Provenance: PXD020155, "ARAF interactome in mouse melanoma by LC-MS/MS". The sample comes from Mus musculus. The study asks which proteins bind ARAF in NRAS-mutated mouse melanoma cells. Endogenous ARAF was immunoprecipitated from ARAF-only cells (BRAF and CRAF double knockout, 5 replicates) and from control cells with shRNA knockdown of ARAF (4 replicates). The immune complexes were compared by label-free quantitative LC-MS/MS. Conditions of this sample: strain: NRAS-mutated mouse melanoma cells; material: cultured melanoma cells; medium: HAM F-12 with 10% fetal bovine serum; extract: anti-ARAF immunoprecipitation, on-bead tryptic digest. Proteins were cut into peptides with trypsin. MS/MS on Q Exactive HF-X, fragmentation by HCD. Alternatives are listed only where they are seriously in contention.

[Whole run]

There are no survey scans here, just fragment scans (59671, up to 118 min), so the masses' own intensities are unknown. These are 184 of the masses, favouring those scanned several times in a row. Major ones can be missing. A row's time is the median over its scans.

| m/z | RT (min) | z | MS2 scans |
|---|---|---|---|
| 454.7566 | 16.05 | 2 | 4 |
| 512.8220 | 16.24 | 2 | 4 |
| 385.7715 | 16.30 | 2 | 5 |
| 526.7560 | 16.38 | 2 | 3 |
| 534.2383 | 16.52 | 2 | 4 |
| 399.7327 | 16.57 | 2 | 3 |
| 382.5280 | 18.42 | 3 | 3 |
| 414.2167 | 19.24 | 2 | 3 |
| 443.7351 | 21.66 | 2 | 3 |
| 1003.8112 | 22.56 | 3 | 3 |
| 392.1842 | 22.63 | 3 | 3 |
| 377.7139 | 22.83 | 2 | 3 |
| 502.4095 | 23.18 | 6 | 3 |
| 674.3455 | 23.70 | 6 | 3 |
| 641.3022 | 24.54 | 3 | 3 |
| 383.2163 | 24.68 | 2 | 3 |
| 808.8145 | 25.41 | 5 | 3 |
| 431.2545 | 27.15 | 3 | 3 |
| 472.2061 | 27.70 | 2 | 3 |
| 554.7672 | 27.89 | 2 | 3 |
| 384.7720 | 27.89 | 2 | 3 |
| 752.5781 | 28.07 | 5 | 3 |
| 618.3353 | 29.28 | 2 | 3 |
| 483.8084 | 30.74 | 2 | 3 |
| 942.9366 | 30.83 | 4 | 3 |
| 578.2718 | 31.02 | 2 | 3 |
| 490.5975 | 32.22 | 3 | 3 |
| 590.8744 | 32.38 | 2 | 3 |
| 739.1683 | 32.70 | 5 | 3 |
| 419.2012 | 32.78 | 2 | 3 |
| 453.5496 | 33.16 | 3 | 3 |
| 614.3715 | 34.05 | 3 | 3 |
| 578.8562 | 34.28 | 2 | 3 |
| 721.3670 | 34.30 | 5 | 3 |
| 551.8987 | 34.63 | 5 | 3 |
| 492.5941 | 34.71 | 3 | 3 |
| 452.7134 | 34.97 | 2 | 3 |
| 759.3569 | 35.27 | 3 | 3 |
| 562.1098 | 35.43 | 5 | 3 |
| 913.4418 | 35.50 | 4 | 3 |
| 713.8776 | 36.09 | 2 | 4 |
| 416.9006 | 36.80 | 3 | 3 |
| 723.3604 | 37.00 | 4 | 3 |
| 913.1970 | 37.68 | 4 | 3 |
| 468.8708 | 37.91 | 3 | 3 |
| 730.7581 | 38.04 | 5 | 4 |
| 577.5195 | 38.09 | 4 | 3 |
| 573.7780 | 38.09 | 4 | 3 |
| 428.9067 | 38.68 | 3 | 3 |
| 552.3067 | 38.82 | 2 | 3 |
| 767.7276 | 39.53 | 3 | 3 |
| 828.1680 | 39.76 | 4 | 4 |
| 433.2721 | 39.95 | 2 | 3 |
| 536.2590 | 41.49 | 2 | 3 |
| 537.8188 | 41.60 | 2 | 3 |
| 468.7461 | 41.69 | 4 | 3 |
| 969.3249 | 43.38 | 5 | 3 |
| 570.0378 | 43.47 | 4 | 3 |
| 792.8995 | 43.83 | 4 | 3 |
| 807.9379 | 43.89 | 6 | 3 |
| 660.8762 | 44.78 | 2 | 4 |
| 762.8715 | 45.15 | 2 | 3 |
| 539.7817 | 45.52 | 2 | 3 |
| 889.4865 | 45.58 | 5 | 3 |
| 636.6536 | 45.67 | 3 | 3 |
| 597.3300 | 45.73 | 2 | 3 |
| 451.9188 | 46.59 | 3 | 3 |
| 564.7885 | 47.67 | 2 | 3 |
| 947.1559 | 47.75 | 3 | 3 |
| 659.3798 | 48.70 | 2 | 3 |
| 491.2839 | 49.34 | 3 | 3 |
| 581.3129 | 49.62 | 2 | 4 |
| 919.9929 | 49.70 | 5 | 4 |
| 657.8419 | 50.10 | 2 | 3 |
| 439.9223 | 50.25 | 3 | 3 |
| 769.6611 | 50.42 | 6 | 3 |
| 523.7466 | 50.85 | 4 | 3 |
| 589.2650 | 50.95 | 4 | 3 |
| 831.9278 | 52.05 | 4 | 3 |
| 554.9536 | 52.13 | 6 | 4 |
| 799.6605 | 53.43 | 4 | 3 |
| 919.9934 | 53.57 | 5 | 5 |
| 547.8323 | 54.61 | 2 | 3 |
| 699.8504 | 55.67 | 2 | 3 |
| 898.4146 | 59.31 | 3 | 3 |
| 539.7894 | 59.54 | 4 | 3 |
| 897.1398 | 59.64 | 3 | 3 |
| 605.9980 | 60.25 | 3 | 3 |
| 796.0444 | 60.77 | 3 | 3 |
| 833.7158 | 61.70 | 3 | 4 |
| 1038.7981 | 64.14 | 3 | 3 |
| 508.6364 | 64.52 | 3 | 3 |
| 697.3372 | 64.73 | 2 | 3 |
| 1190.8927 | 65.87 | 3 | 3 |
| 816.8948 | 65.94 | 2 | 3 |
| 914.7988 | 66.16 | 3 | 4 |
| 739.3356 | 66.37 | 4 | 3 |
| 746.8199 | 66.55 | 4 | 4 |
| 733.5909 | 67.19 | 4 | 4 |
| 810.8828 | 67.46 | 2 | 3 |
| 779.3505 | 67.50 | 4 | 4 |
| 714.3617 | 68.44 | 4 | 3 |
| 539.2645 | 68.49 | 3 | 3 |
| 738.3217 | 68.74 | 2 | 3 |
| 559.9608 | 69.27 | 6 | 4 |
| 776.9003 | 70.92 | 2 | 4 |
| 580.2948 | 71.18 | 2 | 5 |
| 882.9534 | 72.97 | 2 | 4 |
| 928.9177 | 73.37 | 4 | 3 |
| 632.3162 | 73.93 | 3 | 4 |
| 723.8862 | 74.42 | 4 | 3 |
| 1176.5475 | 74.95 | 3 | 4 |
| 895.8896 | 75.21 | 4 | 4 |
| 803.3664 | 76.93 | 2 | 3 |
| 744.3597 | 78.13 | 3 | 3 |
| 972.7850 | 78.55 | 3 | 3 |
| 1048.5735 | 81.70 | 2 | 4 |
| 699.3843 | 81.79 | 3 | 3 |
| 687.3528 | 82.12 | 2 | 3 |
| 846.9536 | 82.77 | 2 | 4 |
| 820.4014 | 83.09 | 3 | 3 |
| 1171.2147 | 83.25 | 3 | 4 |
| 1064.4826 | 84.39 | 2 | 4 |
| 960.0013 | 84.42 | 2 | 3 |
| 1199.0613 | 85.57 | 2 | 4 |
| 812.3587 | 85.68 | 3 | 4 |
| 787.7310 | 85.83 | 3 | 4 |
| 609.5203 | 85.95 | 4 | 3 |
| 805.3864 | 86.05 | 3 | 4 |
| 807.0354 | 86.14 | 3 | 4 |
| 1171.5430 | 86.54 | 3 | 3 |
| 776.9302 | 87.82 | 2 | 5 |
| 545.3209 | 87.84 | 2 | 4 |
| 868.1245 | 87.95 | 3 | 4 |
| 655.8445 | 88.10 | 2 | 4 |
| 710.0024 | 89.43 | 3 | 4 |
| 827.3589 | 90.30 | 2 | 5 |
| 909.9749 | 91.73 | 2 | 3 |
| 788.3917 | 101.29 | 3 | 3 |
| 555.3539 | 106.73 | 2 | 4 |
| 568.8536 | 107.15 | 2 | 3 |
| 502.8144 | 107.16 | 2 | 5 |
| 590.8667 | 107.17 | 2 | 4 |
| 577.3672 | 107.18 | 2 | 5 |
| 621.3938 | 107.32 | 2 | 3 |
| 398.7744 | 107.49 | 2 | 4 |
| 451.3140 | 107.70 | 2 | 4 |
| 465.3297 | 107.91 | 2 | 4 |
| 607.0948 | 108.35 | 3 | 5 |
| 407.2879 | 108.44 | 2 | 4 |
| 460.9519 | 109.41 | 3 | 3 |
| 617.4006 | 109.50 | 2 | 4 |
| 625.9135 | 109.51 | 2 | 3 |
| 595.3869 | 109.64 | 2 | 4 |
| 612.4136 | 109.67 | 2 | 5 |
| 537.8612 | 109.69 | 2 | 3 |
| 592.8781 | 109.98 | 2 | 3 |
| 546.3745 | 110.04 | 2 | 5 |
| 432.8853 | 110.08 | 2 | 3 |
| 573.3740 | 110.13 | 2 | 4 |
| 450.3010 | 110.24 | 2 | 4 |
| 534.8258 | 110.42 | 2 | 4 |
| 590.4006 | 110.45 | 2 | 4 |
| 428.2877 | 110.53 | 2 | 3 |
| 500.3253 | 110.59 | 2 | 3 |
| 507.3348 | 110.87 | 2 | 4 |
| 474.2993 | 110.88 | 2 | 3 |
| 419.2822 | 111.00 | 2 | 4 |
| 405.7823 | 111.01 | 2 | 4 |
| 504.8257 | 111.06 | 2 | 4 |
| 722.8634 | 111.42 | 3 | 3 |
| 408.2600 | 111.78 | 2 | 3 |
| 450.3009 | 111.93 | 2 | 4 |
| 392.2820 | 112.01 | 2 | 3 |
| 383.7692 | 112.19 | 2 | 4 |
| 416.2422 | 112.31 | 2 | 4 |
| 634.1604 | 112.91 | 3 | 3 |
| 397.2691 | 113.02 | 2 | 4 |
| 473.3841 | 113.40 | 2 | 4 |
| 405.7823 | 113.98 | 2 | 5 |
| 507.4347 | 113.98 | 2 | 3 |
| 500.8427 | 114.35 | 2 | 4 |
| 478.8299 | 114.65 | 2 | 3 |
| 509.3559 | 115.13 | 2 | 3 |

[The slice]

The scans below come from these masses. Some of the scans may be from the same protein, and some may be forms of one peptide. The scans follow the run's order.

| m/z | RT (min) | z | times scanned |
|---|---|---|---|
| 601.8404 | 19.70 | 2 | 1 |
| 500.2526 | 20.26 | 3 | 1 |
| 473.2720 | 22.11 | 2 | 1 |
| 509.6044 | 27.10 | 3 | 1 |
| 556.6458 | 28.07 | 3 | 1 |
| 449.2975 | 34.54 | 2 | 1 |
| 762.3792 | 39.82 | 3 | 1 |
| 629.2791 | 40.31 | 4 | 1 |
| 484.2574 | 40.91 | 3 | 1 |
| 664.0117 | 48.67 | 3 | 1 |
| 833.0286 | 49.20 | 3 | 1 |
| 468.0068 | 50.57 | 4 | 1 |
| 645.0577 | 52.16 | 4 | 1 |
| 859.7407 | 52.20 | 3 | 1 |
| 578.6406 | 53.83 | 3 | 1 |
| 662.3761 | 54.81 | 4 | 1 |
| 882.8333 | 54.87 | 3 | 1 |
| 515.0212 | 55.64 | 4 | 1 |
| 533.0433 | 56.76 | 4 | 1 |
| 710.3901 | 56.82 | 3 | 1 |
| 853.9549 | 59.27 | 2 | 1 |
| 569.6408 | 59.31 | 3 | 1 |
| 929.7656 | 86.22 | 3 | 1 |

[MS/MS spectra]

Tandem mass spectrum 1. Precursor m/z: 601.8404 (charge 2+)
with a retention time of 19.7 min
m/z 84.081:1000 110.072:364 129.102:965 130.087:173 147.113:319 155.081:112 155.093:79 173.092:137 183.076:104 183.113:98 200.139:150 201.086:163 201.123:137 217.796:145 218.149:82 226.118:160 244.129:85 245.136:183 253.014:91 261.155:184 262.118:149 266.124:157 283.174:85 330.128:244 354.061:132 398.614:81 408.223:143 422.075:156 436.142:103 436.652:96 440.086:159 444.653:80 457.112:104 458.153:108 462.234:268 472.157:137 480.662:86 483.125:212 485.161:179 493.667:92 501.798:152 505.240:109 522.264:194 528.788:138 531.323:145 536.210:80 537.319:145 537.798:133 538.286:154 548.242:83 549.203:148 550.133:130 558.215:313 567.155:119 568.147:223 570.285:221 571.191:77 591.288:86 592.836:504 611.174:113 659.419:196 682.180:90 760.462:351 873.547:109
Identified fragments: 147.113 (y1 +K), 531.323 (y4 +VRE), 659.419 (y5 +K), 760.462 (y6 +T), 873.547 (y7 +L), 501.798 (y8(2+) +E), 537.319 (y9(2+) +A), 201.086 (b2 +EA), 330.128 (b3 +E), 528.788 (b9(2+)), 129.102 (y1-H2O), 130.087 (y1-NH3), 183.076 (b2-H2O), 173.092 (a2), 592.836 (prec-H2O(2+)), 84.081 (imm. K-NH3)
Putative IDs:
  EAELTKVREK: 99%
Source protein: Myosin-9 (Myh9, Q8VDD5)

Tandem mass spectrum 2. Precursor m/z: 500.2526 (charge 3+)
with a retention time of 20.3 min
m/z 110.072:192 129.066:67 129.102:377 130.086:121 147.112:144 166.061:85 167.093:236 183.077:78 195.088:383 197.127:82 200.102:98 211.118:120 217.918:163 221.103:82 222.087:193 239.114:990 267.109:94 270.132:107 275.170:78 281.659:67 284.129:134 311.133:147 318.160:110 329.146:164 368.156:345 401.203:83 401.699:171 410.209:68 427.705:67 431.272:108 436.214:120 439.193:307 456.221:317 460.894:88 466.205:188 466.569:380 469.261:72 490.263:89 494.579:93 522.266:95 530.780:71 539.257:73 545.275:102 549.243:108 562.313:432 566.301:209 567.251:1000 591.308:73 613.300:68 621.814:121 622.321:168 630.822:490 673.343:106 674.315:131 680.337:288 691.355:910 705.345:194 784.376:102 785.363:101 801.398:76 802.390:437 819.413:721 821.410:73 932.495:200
Identified fragments: 147.112 (y1 +K), 275.170 (y2 +Q), 431.272 (y3 +R), 562.313 (y4 +M), 281.659 (y4(2+)), 691.355 (y5 +E), 819.413 (y6 +Q), 410.209 (y6(2+)), 932.495 (y7 +I), 530.780 (y8(2+) +Q), 566.301 (y9(2+) +A), 630.822 (y10(2+) +E), 466.569 (y11(3+) +H), 239.114 (b2 +TH), 368.156 (b3 +E), 439.193 (b4 +A), 567.251 (b5 +Q), 284.129 (b5(2+)), 680.337 (b6 +I), 129.102 (y1-H2O), 130.086 (y1-NH3), 673.343 (y5-H2O), 801.398 (y6-H2O), 802.390 (y6-NH3), 401.203 (y6-H2O(2+)), 401.699 (y6-NH3(2+)), 522.266 (y8-NH3(2+)), 621.814 (y10-H2O(2+)), 221.103 (b2-H2O), 549.243 (b5-H2O), 211.118 (a2), 539.257 (a5), 494.579 (prec-NH3(3+)), 200.102 (int. AQ), 267.109 (int. HE), 311.133 (int. EAQ-H2O), 329.146 (int. EAQ), 466.205 (int. HEAQ), 110.072 (imm. H), 622.321 (y10-H2O(2+) isotope)
Putative IDs:
  THEAQIQEMRQK: 99%
Source protein: Myosin-9 (Myh9, Q8VDD5)

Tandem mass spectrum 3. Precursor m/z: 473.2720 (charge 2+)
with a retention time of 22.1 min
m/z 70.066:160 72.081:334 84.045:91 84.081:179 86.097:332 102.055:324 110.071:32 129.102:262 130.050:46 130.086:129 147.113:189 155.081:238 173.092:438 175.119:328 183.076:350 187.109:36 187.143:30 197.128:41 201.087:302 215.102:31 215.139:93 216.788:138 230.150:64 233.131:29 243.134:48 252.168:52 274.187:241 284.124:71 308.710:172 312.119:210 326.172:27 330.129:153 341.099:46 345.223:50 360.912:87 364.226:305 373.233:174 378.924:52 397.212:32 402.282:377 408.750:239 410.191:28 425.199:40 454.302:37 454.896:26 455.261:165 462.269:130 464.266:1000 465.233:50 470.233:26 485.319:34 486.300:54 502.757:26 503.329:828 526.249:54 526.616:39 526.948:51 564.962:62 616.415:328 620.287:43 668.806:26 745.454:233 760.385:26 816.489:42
Compared with scan 1, the neutral mass is about 257.14 Da lighter. The peaks in common include scan 1's b2 and b3. Shifted by that mass, divided by the ion's charge: scan 1's y4 to 274.187 (y2 here), y5 to 402.282 (y3 here), y6 to 503.329 (y4 here), y7 to 616.415 (y5 here), y8(2+) to 373.233 (y6(2+) here).
Identified fragments: 175.119 (y1 +R), 274.187 (y2 +V), 402.282 (y3 +K), 503.329 (y4 +T), 252.168 (y4(2+)), 616.415 (y5 +L), 308.710 (y5(2+)), 745.454 (y6 +E), 373.233 (y6(2+)), 816.489 (y7 +A), 408.750 (y7(2+)), 201.087 (b2 +EA), 330.129 (b3 +E), 485.319 (y4-H2O), 486.300 (y4-NH3), 364.226 (y6-H2O(2+)), 183.076 (b2-H2O), 312.119 (b3-H2O), 425.199 (b4-H2O), 526.249 (b5-H2O), 102.055 (a1), 173.092 (a2), 464.266 (prec-H2O(2+)), 187.143 (int. LT-CO), 197.128 (int. LT-H2O), 215.139 (int. LT), 230.150 (int. TK), 243.134 (int. EL), 72.081 (imm. V), 84.045 (imm. E-H2O), 84.081 (imm. K-NH3), 86.097 (imm. L/I)
Putative IDs:
  EAELTKVR: 99%
Source protein: Myosin-9 (Myh9, Q8VDD5)

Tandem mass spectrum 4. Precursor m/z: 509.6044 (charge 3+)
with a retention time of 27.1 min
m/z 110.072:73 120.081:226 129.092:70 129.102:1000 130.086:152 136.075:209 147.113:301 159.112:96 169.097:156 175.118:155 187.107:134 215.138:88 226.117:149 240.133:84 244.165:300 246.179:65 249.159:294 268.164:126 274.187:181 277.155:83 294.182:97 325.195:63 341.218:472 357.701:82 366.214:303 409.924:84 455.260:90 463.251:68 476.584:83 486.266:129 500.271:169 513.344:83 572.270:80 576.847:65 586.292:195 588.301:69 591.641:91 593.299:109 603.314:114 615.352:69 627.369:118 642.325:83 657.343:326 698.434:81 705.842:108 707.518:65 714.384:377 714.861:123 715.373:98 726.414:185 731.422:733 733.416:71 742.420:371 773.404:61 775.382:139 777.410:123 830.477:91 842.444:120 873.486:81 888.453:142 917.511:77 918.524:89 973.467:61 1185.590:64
Identified fragments: 147.113 (y1 +K), 244.165 (y2 +P), 341.218 (y3 +P), 455.260 (y4 +N), 357.701 (y6(2+) +KM), 1185.590 (y10), 593.299 (y10(2+)), 657.343 (y11(2+) +K), 476.584 (y12(3+) +N), 572.270 (b5), 642.325 (b11(2+)), 129.102 (y1-H2O), 130.086 (y1-NH3)
Putative IDs:
  VNKDDIQKMNPPK: 99%
Source protein: Myosin-9 (Myh9, Q8VDD5) (or a close relative)

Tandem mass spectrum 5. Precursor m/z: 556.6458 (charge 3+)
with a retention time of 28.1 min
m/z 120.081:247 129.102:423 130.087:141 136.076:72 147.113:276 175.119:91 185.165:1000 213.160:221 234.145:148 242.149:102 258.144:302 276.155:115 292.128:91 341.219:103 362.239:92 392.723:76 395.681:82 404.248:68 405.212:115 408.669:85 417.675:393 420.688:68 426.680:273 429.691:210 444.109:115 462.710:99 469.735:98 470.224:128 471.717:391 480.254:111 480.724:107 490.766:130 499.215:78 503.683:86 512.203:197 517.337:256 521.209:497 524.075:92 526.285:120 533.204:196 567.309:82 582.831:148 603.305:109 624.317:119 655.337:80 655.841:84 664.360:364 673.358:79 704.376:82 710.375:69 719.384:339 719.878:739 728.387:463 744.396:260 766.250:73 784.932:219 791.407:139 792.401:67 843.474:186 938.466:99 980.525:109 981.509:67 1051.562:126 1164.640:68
Identified fragments: 147.113 (y1 +K), 234.145 (y2 +S), 362.239 (y3 +K), 673.358 (y6 +SSH), 744.396 (y7 +A), 843.474 (y8 +V), 980.525 (y9 +H), 490.766 (y9(2+)), 1051.562 (y10 +A), 526.285 (y10(2+)), 1164.640 (y11 +L), 582.831 (y11(2+)), 664.360 (y12(2+) +Y), 728.387 (y13(2+) +Q), 784.932 (y14(2+) +I), 213.160 (b2 +VI), 341.219 (b3 +Q), 129.102 (y1-H2O), 130.087 (y1-NH3), 655.841 (y12-NH3(2+)), 719.384 (y13-H2O(2+)), 719.878 (y13-NH3(2+)), 185.165 (a2), 242.149 (int. IQ), 258.144 (int. VAS), 292.128 (int. QY), 405.212 (int. IQY), 136.076 (imm. Y)
Putative IDs:
  VIQYLAHVASSHKSK: 99%
Source protein: Myosin-9 (Myh9, Q8VDD5)
Apparently also in the isolation window: SSFSHYSGLK [z=2] - 404.248 (y4), 567.309 (y5), 704.376 (y6), 791.407 (y7), 938.466 (y8)

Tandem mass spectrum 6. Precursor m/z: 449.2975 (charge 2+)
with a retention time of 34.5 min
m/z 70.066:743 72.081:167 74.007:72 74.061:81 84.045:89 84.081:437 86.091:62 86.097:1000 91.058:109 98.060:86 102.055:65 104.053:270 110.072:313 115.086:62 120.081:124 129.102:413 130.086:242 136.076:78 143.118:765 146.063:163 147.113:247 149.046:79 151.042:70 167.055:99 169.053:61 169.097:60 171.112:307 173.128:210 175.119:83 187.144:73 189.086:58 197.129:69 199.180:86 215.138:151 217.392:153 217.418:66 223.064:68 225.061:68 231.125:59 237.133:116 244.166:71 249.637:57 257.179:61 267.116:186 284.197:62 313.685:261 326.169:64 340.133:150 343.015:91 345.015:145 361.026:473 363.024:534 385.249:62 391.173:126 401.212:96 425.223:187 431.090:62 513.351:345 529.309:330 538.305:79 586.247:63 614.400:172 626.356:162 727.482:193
Identified fragments: 147.113 (y1 +K), 513.351 (y4 +PRI), 257.179 (y4(2+)), 614.400 (y5 +T), 727.482 (y6 +L), 171.112 (b2 +GI), 284.197 (b3 +L), 385.249 (b4 +T), 129.102 (y1-H2O), 130.086 (y1-NH3), 143.118 (a2), 70.066 (imm. P), 74.061 (imm. T), 84.081 (imm. K-NH3), 86.097 (imm. L/I)
Putative IDs:
  GILTPRIK: 90%
Source protein: Myosin-9 (Myh9, Q8VDD5)

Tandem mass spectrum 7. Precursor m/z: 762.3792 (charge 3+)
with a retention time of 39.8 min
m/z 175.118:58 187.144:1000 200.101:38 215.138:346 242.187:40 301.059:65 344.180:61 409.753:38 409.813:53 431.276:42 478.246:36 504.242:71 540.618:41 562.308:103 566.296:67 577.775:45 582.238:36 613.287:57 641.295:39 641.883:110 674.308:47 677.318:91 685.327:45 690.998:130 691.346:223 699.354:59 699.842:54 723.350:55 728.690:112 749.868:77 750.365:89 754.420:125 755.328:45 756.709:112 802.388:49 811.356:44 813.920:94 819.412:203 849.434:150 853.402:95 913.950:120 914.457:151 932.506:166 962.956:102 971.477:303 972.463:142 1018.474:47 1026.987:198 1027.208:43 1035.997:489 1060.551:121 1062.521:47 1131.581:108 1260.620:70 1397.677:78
Against scan 2, the neutral mass is about 786.38 Da heavier. Recurring here: scan 2's y3, y4, y5, y6, y7 and y9(2+). Shifted by that mass, divided by the ion's charge: scan 2's b5(2+) to 677.318 (b12(2+) here), y11(3+) to 728.690 (y18(3+) here).
Identified fragments: 431.276 (y3 +RQK), 562.308 (y4 +M), 691.346 (y5 +E), 819.412 (y6 +Q), 932.506 (y7 +I), 1060.551 (y8 +Q), 1131.581 (y9 +A), 566.296 (y9(2+)), 1260.620 (y10 +E), 1397.677 (y11 +H), 699.354 (y11(2+)), 749.868 (y12(2+) +T), 813.920 (y13(2+) +K), 849.434 (y14(2+) +A), 913.950 (y15(2+) +E), 971.477 (y16(2+) +D), 1035.997 (y17(2+) +E), 690.998 (y17(3+)), 728.690 (y18(3+) +L), 215.138 (b2 +TL), 344.180 (b3 +E), 577.775 (b10(2+)), 613.287 (b11(2+) +A), 677.318 (b12(2+) +Q), 802.388 (y6-NH3), 962.956 (y16-NH3(2+)), 1026.987 (y17-H2O(2+)), 504.242 (b9-H2O(2+)), 853.402 (b15-H2O(2+)), 187.144 (a2), 756.709 (prec-NH3(3+)), 200.101 (int. AQ), 750.365 (y12(2+) isotope), 914.457 (y15(2+) isotope)
Putative IDs:
  TLEDEAKTHEAQIQEMRQK: 99%
Source protein: Myosin-9 (Myh9, Q8VDD5)

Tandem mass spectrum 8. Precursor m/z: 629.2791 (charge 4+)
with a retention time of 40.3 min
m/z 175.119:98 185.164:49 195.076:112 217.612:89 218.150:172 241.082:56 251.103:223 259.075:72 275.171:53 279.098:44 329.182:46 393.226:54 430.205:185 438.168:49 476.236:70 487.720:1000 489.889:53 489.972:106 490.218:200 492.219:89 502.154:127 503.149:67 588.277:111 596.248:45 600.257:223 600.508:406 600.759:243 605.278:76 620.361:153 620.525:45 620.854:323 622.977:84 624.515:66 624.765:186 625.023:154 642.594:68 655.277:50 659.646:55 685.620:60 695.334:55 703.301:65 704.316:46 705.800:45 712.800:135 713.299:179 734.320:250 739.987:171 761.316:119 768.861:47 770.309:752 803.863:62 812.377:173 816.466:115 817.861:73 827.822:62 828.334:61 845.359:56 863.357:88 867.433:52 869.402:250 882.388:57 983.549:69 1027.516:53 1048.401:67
Identified fragments: 218.150 (y2 +AK), 476.236 (y4 +EE), 605.278 (y5 +E), 734.320 (y6 +E), 863.357 (y7 +E), 695.334 (y11(2+)), 768.861 (y12(2+) +F), 812.377 (y13(2+) +S), 869.402 (y14(2+) +N), 705.800 (b11(2+)), 329.182 (y3-H2O), 845.359 (y7-H2O), 803.863 (y13-NH3(2+)), 259.075 (b2-NH3), 502.154 (b4-H2O), 503.149 (b4-NH3), 761.316 (b12-NH3(2+)), 817.861 (b13-NH3(2+)), 882.388 (b14-NH3(2+)), 625.023 (prec-NH3(4+))
Putative IDs:
  QM(ox)EDEKNSFREQLEEEEEAK: 99%
Source protein: Myosin-9 (Myh9, Q8VDD5)

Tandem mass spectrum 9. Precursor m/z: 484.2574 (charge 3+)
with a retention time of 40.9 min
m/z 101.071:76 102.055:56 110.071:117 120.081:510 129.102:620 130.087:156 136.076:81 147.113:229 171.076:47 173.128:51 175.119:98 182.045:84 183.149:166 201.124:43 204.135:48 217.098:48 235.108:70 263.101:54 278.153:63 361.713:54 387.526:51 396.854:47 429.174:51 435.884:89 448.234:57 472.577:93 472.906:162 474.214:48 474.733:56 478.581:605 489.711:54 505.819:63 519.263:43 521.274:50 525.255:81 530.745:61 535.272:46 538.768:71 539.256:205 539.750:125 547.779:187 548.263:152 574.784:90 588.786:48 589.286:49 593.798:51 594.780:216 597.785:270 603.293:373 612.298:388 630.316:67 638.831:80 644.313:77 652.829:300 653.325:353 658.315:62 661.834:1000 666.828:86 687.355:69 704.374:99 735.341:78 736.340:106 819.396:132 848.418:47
Identified fragments: 147.113 (y1 +K), 448.234 (y7(2+)), 547.779 (y9(2+) +AQ), 612.298 (y10(2+) +E), 661.834 (y11(2+) +V), 603.293 (b10(2+)), 652.829 (b11(2+) +V), 129.102 (y1-H2O), 130.087 (y1-NH3), 538.768 (y9-H2O(2+)), 653.325 (y11-NH3(2+)), 474.214 (b8-NH3(2+)), 530.745 (b9-NH3(2+)), 594.780 (b10-NH3(2+)), 644.313 (b11-NH3(2+)), 478.581 (prec-NH3(3+)), 101.071 (imm. Q), 102.055 (imm. E)
Putative IDs:
  KVEAQLQELQVK + a calcium ion in place of two protons (+37.947 Da) (site open): 90%
Source protein: Myosin-9 (Myh9, Q8VDD5)

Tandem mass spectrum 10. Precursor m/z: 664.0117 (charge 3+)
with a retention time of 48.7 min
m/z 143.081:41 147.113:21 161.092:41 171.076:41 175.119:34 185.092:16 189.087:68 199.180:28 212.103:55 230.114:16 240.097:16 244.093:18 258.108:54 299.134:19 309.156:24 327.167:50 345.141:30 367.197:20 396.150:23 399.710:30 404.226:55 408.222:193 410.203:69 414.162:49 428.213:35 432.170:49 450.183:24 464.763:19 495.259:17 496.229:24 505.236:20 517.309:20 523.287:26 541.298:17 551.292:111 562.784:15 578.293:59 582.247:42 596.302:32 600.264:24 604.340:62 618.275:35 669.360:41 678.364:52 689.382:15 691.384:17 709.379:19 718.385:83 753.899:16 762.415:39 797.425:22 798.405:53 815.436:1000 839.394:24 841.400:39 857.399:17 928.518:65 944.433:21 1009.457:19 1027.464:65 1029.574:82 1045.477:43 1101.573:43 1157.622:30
Identified fragments: 175.119 (y1 +R), 428.213 (b4), 541.298 (b5 +L), 669.360 (b6 +Q), 798.405 (b7 +E), 815.436 (b14(2+)), 410.203 (b4-H2O), 523.287 (b5-H2O)
Putative IDs:
  VEAQLQELQVKFSEGER: 70%
  none of these: 30%
Source protein: Myosin-9 (Myh9, Q8VDD5), if the peptide is right

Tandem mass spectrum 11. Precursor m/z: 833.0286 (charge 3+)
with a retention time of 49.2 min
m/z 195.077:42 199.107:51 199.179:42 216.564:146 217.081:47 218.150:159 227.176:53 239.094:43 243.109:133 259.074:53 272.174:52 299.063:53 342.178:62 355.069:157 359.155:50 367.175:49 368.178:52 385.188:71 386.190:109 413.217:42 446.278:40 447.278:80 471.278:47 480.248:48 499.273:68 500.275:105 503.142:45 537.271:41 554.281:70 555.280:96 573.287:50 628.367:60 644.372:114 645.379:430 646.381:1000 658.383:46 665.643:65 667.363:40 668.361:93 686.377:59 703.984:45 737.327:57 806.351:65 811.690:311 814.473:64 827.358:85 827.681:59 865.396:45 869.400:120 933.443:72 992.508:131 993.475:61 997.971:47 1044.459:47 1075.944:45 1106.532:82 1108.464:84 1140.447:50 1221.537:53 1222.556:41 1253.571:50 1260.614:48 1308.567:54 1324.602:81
Identified fragments: 218.150 (y2 +AK), 869.400 (y14(2+)), 933.443 (y15(2+) +K), 997.971 (y16(2+) +E), 703.984 (y17(3+) +D), 259.074 (b2 +(pyro)-QM(ox)), 503.142 (b4 +ED), 1075.944 (b17(2+)), 1140.447 (b18(2+) +E), 359.155 (y6-NH3(2+)), 195.077 (b2-CH4SO), 811.690 (prec-CH4SO(3+)), 827.358 (prec-NH3(3+))
Putative IDs:
  (pyro)-QM(ox)EDEKNSFREQLEEEEEAK: 90%
Source protein: Myosin-9 (Myh9, Q8VDD5)

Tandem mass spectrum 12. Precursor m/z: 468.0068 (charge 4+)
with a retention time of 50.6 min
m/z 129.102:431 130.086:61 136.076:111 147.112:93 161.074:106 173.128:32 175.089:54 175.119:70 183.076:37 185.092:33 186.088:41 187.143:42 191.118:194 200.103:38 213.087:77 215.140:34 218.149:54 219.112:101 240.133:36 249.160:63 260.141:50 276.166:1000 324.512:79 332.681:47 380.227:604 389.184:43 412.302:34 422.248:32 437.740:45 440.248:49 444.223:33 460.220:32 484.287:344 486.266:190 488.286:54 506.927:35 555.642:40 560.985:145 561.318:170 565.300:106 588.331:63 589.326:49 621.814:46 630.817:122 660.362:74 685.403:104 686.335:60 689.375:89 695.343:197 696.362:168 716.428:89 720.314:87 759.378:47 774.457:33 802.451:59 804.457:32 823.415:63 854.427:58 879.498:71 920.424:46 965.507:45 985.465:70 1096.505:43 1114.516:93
Identified fragments: 147.112 (y1 +K), 218.149 (y2 +A), 588.331 (y5 +EQL), 716.428 (y6 +K), 879.498 (y7 +Y), 440.248 (y7(2+)), 589.326 (y10(2+) +GQL), 560.985 (y14(3+)), 129.102 (y1-H2O), 130.086 (y1-NH3), 161.074 (a2), 136.076 (imm. Y), 561.318 (y14(3+) isotope)
Putative IDs:
  GMFRTVGQLYKEQLAK: 90%
Source protein: Myosin-9 (Myh9, Q8VDD5)

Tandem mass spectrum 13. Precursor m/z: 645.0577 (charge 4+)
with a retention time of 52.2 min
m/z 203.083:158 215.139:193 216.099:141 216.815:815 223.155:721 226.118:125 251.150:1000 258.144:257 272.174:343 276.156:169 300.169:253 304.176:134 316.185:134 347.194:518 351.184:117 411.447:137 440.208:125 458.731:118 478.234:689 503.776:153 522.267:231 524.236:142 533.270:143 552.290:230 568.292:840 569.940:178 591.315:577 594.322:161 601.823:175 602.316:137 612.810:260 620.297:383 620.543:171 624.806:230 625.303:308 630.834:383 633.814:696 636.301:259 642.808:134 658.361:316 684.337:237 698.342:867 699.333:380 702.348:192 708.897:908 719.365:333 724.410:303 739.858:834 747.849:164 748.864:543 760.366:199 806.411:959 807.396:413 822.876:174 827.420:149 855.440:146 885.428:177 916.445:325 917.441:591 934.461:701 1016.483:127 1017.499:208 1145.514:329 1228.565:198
Identified fragments: 276.156 (y2 +EK), 347.194 (y3 +A), 478.234 (y4 +M), 591.315 (y5 +L), 719.365 (y6 +Q), 806.411 (y7 +S), 934.461 (y8 +Q), 251.150 (b2 +HL), 522.267 (b5 +AAE), 636.301 (b6 +N), 503.776 (b9(2+) +RLT), 568.292 (b10(2+) +E), 633.814 (b11(2+) +M), 698.342 (b12(2+) +E), 748.864 (b13(2+) +T), 620.297 (b16(3+) +M(ox)QS), 258.144 (y2-H2O), 702.348 (y6-NH3), 351.184 (y6-H2O(2+)), 916.445 (y8-H2O), 917.441 (y8-NH3), 458.731 (y8-H2O(2+)), 1017.499 (y9-CH4SO), 304.176 (b3-H2O), 624.806 (b11-H2O(2+)), 625.303 (b11-NH3(2+)), 739.858 (b13-H2O(2+)), 223.155 (a2), 203.083 (int. MA), 215.139 (int. LT), 216.099 (int. QS)
Putative IDs:
  HLAAENRLTEMETM(ox)QSQLMAEK: 99%
Source protein: Myosin-9 (Myh9, Q8VDD5)

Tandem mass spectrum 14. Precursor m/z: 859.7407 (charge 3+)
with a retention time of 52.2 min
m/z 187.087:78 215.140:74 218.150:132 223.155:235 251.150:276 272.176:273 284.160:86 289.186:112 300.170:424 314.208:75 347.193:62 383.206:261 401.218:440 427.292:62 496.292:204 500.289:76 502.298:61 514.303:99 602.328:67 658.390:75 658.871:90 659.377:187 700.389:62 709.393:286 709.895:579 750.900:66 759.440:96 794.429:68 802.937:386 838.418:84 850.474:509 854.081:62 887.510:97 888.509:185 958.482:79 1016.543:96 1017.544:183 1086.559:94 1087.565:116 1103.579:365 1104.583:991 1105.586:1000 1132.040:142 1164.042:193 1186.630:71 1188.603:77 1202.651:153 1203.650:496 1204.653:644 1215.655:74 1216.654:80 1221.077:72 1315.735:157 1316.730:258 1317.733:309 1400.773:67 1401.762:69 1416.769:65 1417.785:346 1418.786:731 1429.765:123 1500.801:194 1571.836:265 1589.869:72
Identified fragments: 347.193 (y3 +AEK), 1164.042 (y20(2+)), 251.150 (b2 +HL), 1132.040 (y20-CH4SO(2+)), 223.155 (a2), 854.081 (prec-NH3(3+))
Putative IDs:
  HLAAENRLTEMETM(ox)QSQLMAEK: 30%
  HLAAENRLTEM(ox)ETMQSQLMAEK: 15%
  HLAAENRLTEMETMQSQLM(ox)AEK: 15%
  none of these: 40%
Localization is not certain.
Source protein: Myosin-9 (Myh9, Q8VDD5), if the peptide is right
Apparently also in the isolation window: LWTLVSEQTRVNAAK [z=2] - 218.150 (y2), 289.186 (y3), 300.170 (b2), 401.218 (b3), 502.298 (y5), 514.303 (b4), 887.510 (y8), 1016.543 (y9), 1103.579 (y10), 1202.651 (y11), 1315.735 (y12)

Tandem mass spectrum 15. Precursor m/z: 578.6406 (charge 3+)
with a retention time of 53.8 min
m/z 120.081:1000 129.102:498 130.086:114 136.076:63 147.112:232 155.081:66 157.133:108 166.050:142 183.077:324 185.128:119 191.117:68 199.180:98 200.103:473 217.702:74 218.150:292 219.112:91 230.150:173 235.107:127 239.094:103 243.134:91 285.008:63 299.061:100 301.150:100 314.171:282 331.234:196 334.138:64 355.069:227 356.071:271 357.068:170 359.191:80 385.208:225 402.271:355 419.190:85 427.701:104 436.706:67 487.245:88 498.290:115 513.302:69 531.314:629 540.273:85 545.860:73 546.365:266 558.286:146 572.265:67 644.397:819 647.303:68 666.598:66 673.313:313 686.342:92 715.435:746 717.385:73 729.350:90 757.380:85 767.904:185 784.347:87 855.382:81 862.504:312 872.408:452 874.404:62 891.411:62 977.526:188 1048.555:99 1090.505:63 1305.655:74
Identified fragments: 147.112 (y1 +K), 218.150 (y2 +A), 331.234 (y3 +L), 402.271 (y4 +A), 531.314 (y5 +E), 644.397 (y6 +I), 715.435 (y7 +A), 862.504 (y8 +F), 977.526 (y9 +D), 1048.555 (y10 +A), 1305.655 (y12 +EQ), 717.385 (y13(2+) +K), 767.904 (y14(2+) +T), 200.103 (b2 +AQ), 301.150 (b3 +T), 558.286 (b5 +KE), 686.342 (b6 +Q), 757.380 (b7 +A), 872.408 (b8 +D), 436.706 (b8(2+)), 1090.505 (b10 +FA), 129.102 (y1-H2O), 130.086 (y1-NH3), 513.302 (y5-H2O), 183.077 (b2-NH3), 540.273 (b5-H2O), 855.382 (b8-NH3), 427.701 (b8-H2O(2+)), 157.133 (int. AI-CO), 185.128 (int. AI), 191.117 (int. FA-CO), 219.112 (int. FA), 230.150 (int. TK), 243.134 (int. IE), 314.171 (int. AIE), 334.138 (int. ADF), 359.191 (int. TKE), 385.208 (int. AIEA), 120.081 (imm. F)
Putative IDs:
  AQTKEQADFAIEALAK: 75%
  AQTKEQADFALEALAK: 25%
Mass alone cannot separate the I and L versions.
Source protein: Myosin-9 (Myh9, Q8VDD5) (or a close relative)

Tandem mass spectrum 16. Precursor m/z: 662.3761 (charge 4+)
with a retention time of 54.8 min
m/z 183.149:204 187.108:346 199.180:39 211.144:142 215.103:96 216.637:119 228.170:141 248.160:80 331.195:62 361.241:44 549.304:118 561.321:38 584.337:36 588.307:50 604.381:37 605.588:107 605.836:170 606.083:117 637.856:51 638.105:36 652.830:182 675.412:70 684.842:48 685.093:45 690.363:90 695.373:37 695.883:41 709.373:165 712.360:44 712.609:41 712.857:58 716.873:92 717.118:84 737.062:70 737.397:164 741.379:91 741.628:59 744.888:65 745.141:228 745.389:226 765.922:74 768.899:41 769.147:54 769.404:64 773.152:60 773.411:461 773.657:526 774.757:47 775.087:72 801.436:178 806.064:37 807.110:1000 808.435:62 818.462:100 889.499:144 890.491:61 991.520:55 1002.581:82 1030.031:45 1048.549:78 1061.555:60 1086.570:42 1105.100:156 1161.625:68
Identified fragments: 248.160 (y2 +TK), 361.241 (y3 +L), 561.321 (y5 +AE), 690.363 (y6 +E), 818.462 (y7 +K), 889.499 (y8 +A), 1002.581 (y9 +L), 744.888 (y13(2+)), 991.520 (y17(2+)), 1048.549 (y18(2+) +N), 1105.100 (y19(2+) +L), 737.062 (y19(3+)), 1161.625 (y20(2+) +L), 774.757 (y20(3+)), 807.110 (y21(3+) +P), 228.170 (b2 +VK), 801.436 (y7-NH3), 211.144 (b2-NH3), 737.397 (y19(3+) isotope), 775.087 (y20(3+) isotope)
Putative IDs:
  VKPLLNSIRHEDELLAKEAELTK: 99%
Source protein: Myosin-9 (Myh9, Q8VDD5)

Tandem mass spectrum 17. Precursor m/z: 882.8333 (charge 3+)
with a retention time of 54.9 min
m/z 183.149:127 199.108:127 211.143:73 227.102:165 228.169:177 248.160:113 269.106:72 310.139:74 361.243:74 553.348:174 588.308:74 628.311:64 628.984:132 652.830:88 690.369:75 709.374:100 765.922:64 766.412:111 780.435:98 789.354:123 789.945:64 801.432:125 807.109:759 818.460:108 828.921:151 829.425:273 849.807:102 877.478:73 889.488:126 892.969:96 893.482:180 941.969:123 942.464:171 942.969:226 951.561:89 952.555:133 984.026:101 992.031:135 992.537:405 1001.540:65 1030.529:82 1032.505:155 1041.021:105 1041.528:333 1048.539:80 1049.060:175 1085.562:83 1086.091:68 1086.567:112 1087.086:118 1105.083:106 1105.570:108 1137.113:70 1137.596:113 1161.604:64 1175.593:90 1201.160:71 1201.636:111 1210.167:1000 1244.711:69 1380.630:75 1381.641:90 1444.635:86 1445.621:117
The same neutral mass as scan 16, at another charge and at about the same time. Recurring here: scan 16's y2, y3, y6, y7, y8, y18(2+), y19(2+) and y21(3+).
Identified fragments: 248.160 (y2 +TK), 361.243 (y3 +L), 690.369 (y6 +EAE), 818.460 (y7 +K), 889.488 (y8 +A), 1244.711 (y11 +ELL), 1048.539 (y18(2+)), 1105.083 (y19(2+) +L), 1210.167 (y21(2+) +PL), 807.109 (y21(3+)), 849.807 (y22(3+) +K), 228.169 (b2 +VK), 766.412 (b13(2+)), 801.432 (y7-NH3), 1201.160 (y21-H2O(2+)), 1201.636 (y21-NH3(2+)), 211.143 (b2-NH3)
Putative IDs:
  VKPLLNSIRHEDELLAKEAELTK: 90%
Source protein: Myosin-9 (Myh9, Q8VDD5)

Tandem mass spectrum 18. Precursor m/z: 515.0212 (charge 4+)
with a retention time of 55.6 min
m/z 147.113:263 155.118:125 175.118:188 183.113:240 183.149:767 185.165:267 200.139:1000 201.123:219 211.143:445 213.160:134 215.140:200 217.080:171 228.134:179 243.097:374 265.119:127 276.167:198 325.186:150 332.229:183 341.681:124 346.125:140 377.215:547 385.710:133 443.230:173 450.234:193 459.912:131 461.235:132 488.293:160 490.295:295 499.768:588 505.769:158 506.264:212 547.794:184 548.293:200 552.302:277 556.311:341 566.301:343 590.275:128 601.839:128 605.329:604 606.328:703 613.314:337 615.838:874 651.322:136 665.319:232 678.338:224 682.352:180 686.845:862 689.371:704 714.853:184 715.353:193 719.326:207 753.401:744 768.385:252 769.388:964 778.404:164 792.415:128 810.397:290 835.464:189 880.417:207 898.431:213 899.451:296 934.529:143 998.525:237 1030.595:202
Identified fragments: 147.113 (y1 +K), 332.229 (y3 +GK), 385.710 (y6(2+) +M(ox)YK), 899.451 (y7 +E), 450.234 (y7(2+)), 998.525 (y8 +V), 499.768 (y8(2+)), 556.311 (y9(2+) +I), 810.397 (y13(2+)), 228.134 (b2 +NL), 325.186 (b3 +P), 753.401 (y6-NH3), 835.464 (y7-CH4SO), 934.529 (y8-CH4SO), 547.794 (y9-NH3(2+)), 778.404 (y13-CH4SO(2+)), 200.139 (a2), 346.125 (int. SEE), 461.235 (int. PIYS), 590.275 (int. PIYSE), 719.326 (int. PIYSEE), 548.293 (y9-NH3(2+) isotope)
Putative IDs:
  NLPIYSEEIVEM(ox)YKGKK: 99%
Source protein: Myosin-9 (Myh9, Q8VDD5)

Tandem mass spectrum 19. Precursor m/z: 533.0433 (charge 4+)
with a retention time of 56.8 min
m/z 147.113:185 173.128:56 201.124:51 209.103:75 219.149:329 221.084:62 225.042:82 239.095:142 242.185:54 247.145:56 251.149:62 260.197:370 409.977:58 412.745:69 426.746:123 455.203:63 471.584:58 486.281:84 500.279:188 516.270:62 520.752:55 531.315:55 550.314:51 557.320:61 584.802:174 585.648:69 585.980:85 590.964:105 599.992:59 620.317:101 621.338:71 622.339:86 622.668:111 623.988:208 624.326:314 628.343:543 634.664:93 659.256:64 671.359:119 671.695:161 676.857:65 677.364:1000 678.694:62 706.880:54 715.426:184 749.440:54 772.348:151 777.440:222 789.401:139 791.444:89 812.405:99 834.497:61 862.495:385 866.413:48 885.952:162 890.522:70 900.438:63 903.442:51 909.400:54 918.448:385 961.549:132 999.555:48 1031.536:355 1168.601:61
Identified fragments: 147.113 (y1 +K), 260.197 (y2 +L), 531.315 (y4 +RD), 789.401 (y6 +EE), 918.448 (y7 +E), 1031.536 (y8 +L), 516.270 (y8(2+)), 1168.601 (y9 +H), 584.802 (y9(2+)), 620.317 (y10(2+) +A), 676.857 (y11(2+) +L), 628.343 (y16(3+)), 677.364 (y17(3+) +F), 247.145 (b2 +VF), 550.314 (b4 +FR), 777.440 (b7 +AGV), 890.522 (b8 +L), 961.549 (b9 +A), 585.648 (b15(3+)), 623.988 (b16(3+) +D), 242.185 (y2-H2O), 900.438 (y7-H2O), 219.149 (a2), 749.440 (a7), 209.103 (int. AH), 251.149 (int. HL), 585.980 (b15(3+) isotope), 624.326 (b16(3+) isotope)
Putative IDs:
  VFFRAGVLAHLEEERDLK: 99%
Source protein: Myosin-9 (Myh9, Q8VDD5)

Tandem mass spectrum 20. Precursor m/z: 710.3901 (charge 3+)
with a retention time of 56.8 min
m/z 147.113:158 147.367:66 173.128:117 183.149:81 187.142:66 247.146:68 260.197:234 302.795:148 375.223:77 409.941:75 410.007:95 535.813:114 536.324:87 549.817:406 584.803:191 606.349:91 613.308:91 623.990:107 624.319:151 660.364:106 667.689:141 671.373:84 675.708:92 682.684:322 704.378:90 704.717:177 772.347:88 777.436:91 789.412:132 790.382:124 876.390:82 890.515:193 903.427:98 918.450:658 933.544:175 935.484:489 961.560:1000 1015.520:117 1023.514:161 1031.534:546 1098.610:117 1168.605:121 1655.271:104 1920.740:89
The same neutral mass as scan 19, in a different charge state and at about the same time. Shared peaks include that scan's b9, y1, y2, y6, y7, y8, y9 and y9(2+).
Identified fragments: 147.113 (y1 +K), 260.197 (y2 +L), 375.223 (y3 +D), 660.364 (y5 +ER), 789.412 (y6 +E), 918.450 (y7 +E), 1031.534 (y8 +L), 1168.605 (y9 +H), 584.803 (y9(2+)), 247.146 (b2 +VF), 777.436 (b7), 890.515 (b8 +L), 961.560 (b9 +A), 1098.610 (b10 +H), 549.817 (b10(2+)), 606.349 (b11(2+) +L), 935.484 (b16(2+)), 704.378 (prec-H2O(3+)), 704.717 (prec-NH3(3+))
Putative IDs:
  VFFRAGVLAHLEEERDLK: 99%
Source protein: Myosin-9 (Myh9, Q8VDD5)

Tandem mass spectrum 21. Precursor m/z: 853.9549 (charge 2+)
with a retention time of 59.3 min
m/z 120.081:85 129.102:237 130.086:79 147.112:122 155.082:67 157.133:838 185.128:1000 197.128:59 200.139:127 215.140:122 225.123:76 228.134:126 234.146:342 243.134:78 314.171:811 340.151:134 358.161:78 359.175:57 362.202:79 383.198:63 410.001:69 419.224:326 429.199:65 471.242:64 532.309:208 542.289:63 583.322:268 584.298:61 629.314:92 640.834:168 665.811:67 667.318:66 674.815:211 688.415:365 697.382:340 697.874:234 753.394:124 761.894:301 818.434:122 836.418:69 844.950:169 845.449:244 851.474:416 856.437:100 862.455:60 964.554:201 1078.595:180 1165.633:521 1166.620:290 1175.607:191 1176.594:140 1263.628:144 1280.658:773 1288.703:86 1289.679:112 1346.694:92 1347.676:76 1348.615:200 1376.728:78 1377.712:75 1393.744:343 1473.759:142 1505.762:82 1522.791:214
Identified fragments: 147.112 (y1 +K), 234.146 (y2 +S), 362.202 (y3 +Q), 419.224 (y4 +G), 532.309 (y5 +I), 688.415 (y6 +R), 851.474 (y7 +Y), 964.554 (y8 +L), 1078.595 (y9 +N), 1165.633 (y10 +S), 583.322 (y10(2+)), 1280.658 (y11 +D), 640.834 (y11(2+)), 1393.744 (y12 +L), 697.382 (y12(2+)), 1522.791 (y13 +E), 761.894 (y13(2+)), 818.434 (y14(2+) +L), 185.128 (b2 +AL), 314.171 (b3 +E), 542.289 (b5 +LD), 629.314 (b6 +S), 856.437 (b8 +NL), 1175.607 (b10 +YR), 1288.703 (b11 +I), 1473.759 (b13 +GQ), 129.102 (y1-H2O), 130.086 (y1-NH3), 1263.628 (y11-NH3), 1376.728 (y12-NH3), 1505.762 (y13-NH3), 753.394 (y13-NH3(2+)), 157.133 (a2), 844.950 (prec-H2O(2+)), 845.449 (prec-NH3(2+)), 200.139 (int. NL-CO), 215.140 (int. LE-CO), 225.123 (int. LE-H2O), 228.134 (int. NL), 243.134 (int. LE), 340.151 (int. ELD-H2O), 358.161 (int. ELD), 471.242 (int. LELD)
Putative IDs:
  ALELDSNLYRIGQSK: 99%
Source protein: Myosin-9 (Myh9, Q8VDD5)

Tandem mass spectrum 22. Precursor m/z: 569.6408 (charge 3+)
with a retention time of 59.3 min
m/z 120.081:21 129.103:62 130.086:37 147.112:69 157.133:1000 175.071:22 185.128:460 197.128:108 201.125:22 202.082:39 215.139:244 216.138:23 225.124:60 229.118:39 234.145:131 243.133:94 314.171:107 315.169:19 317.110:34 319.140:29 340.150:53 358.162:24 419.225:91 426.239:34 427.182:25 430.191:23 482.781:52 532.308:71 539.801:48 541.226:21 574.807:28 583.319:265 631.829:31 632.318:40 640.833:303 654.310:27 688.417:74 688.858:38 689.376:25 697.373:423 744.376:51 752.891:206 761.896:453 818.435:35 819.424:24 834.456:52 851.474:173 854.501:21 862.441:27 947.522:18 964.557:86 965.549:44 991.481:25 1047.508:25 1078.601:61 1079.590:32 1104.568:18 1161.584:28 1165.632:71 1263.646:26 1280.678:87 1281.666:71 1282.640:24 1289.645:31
The same neutral mass as scan 21, at another charge and at about the same time. Recurring here: scan 21's y8, y9, y10, y10(2+), y11(2+), y12(2+), y13(2+) and y14(2+).
Identified fragments: 147.112 (y1 +K), 234.145 (y2 +S), 419.225 (y4 +GQ), 532.308 (y5 +I), 851.474 (y7 +YR), 426.239 (y7(2+)), 964.557 (y8 +L), 482.781 (y8(2+)), 1078.601 (y9 +N), 539.801 (y9(2+)), 1165.632 (y10 +S), 583.319 (y10(2+)), 640.833 (y11(2+) +D), 697.373 (y12(2+) +L), 761.896 (y13(2+) +E), 818.435 (y14(2+) +L), 185.128 (b2 +AL), 314.171 (b3 +E), 129.103 (y1-H2O), 130.086 (y1-NH3), 947.522 (y8-NH3), 574.807 (y10-NH3(2+)), 631.829 (y11-H2O(2+)), 632.318 (y11-NH3(2+)), 688.858 (y12-NH3(2+)), 752.891 (y13-H2O(2+)), 157.133 (a2), 201.125 (int. LD-CO), 202.082 (int. SN), 215.139 (int. LE-CO), 225.124 (int. LE-H2O), 229.118 (int. LD), 243.133 (int. LE), 317.110 (int. DSN), 340.150 (int. ELD-H2O), 358.162 (int. ELD), 430.191 (int. LDSN)
Putative IDs:
  ALELDSNLYRIGQSK: 99%
Source protein: Myosin-9 (Myh9, Q8VDD5)

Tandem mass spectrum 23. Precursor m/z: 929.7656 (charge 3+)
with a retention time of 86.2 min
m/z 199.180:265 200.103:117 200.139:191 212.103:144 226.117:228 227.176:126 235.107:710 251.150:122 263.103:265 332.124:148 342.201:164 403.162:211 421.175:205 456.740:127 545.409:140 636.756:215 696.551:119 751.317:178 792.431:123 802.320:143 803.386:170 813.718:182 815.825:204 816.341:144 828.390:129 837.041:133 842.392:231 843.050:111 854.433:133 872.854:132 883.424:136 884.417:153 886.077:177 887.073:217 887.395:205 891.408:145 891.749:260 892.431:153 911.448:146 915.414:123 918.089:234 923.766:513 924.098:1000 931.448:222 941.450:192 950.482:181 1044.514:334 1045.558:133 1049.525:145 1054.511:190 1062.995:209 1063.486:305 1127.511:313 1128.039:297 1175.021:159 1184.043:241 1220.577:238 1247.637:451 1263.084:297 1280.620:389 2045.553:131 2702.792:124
Identified fragments: 803.386 (y6), 931.448 (y7 +Q), 1044.514 (y8 +L), 1062.995 (y17(2+)), 1127.511 (y18(2+) +E), 1184.043 (y19(2+) +L), 1263.084 (y21(2+) +SA), 842.392 (y21(3+)), 263.103 (b2 +DF), 421.175 (b4 +SA), 332.124 (b3-H2O), 403.162 (b4-H2O), 235.107 (a2), 923.766 (prec-H2O(3+)), 924.098 (prec-NH3(3+))
Putative IDs:
  DFSALESQLQDTQELLQEENRQK and a potassium ion in place of a proton (+37.956 Da), position not fixed by the fragments: 40%
  none of these: 60%
Source protein: Myosin-9 (Myh9, Q8VDD5), if the peptide is right

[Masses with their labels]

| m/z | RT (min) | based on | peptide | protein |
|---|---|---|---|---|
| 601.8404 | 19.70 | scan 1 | EAELTKVREK | Myh9 |
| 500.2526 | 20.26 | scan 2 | THEAQIQEMRQK | Myh9 |
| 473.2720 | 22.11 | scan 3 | EAELTKVR | Myh9 |
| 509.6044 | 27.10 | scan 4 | VNKDDIQKMNPPK | Myh9 (or a close relative) |
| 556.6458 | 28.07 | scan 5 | VIQYLAHVASSHKSK | Myh9 |
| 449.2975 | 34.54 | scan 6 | GILTPRIK | Myh9 |
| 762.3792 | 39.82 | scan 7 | TLEDEAKTHEAQIQEMRQK | Myh9 |
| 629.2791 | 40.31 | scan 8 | QM(ox)EDEKNSFREQLEEEEEAK | Myh9 |
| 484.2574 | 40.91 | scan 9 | KVEAQLQELQVK with a calcium ion in place of two protons (+37.947 Da) (unlocalised) | Myh9 |
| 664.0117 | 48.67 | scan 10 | VEAQLQELQVKFSEGER (uncertain) | Myh9, if the peptide is right |
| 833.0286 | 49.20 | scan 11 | (pyro)-QM(ox)EDEKNSFREQLEEEEEAK | Myh9 |
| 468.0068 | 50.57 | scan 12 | GMFRTVGQLYKEQLAK | Myh9 |
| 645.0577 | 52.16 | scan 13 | HLAAENRLTEMETM(ox)QSQLMAEK | Myh9 |
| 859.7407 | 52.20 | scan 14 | HLAAENRLTEMETM(ox)QSQLMAEK (only a guess) | Myh9, if the peptide is right |
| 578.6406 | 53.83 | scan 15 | AQTKEQADFAIEALAK (I or L uncertain) | Myh9 (or a close relative) |
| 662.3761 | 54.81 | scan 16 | VKPLLNSIRHEDELLAKEAELTK | Myh9 |
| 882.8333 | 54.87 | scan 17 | VKPLLNSIRHEDELLAKEAELTK | Myh9 |
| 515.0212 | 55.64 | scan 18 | NLPIYSEEIVEM(ox)YKGKK | Myh9 |
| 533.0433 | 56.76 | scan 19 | VFFRAGVLAHLEEERDLK | Myh9 |
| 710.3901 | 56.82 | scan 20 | VFFRAGVLAHLEEERDLK | Myh9 |
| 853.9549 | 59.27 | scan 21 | ALELDSNLYRIGQSK | Myh9 |
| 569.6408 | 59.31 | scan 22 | ALELDSNLYRIGQSK | Myh9 |
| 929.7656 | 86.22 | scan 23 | DFSALESQLQDTQELLQEENRQK + a potassium ion in place of a proton (+37.956 Da) (site open) (only a guess) | Myh9, if the peptide is right |

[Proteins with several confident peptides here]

- Scans 1, 2, 3, 4, 5, 6, 7, 8, 9, 11, 12, 13, 15, 16, 17, 18, 19, 20, 21 and 22: 16 peptides of Myosin-9 (Myh9, Q8VDD5). These scans cover residues 67-79, 126-142, 187-201, 388-395, 404-419, 641-656, 746-778, 834-882, 1175-1193, 1249-1260 and 1333-1352 of its 1960 residues. 2 of the peptides could also come from a close relative. Scans 10, 14 and 23 may belong here too.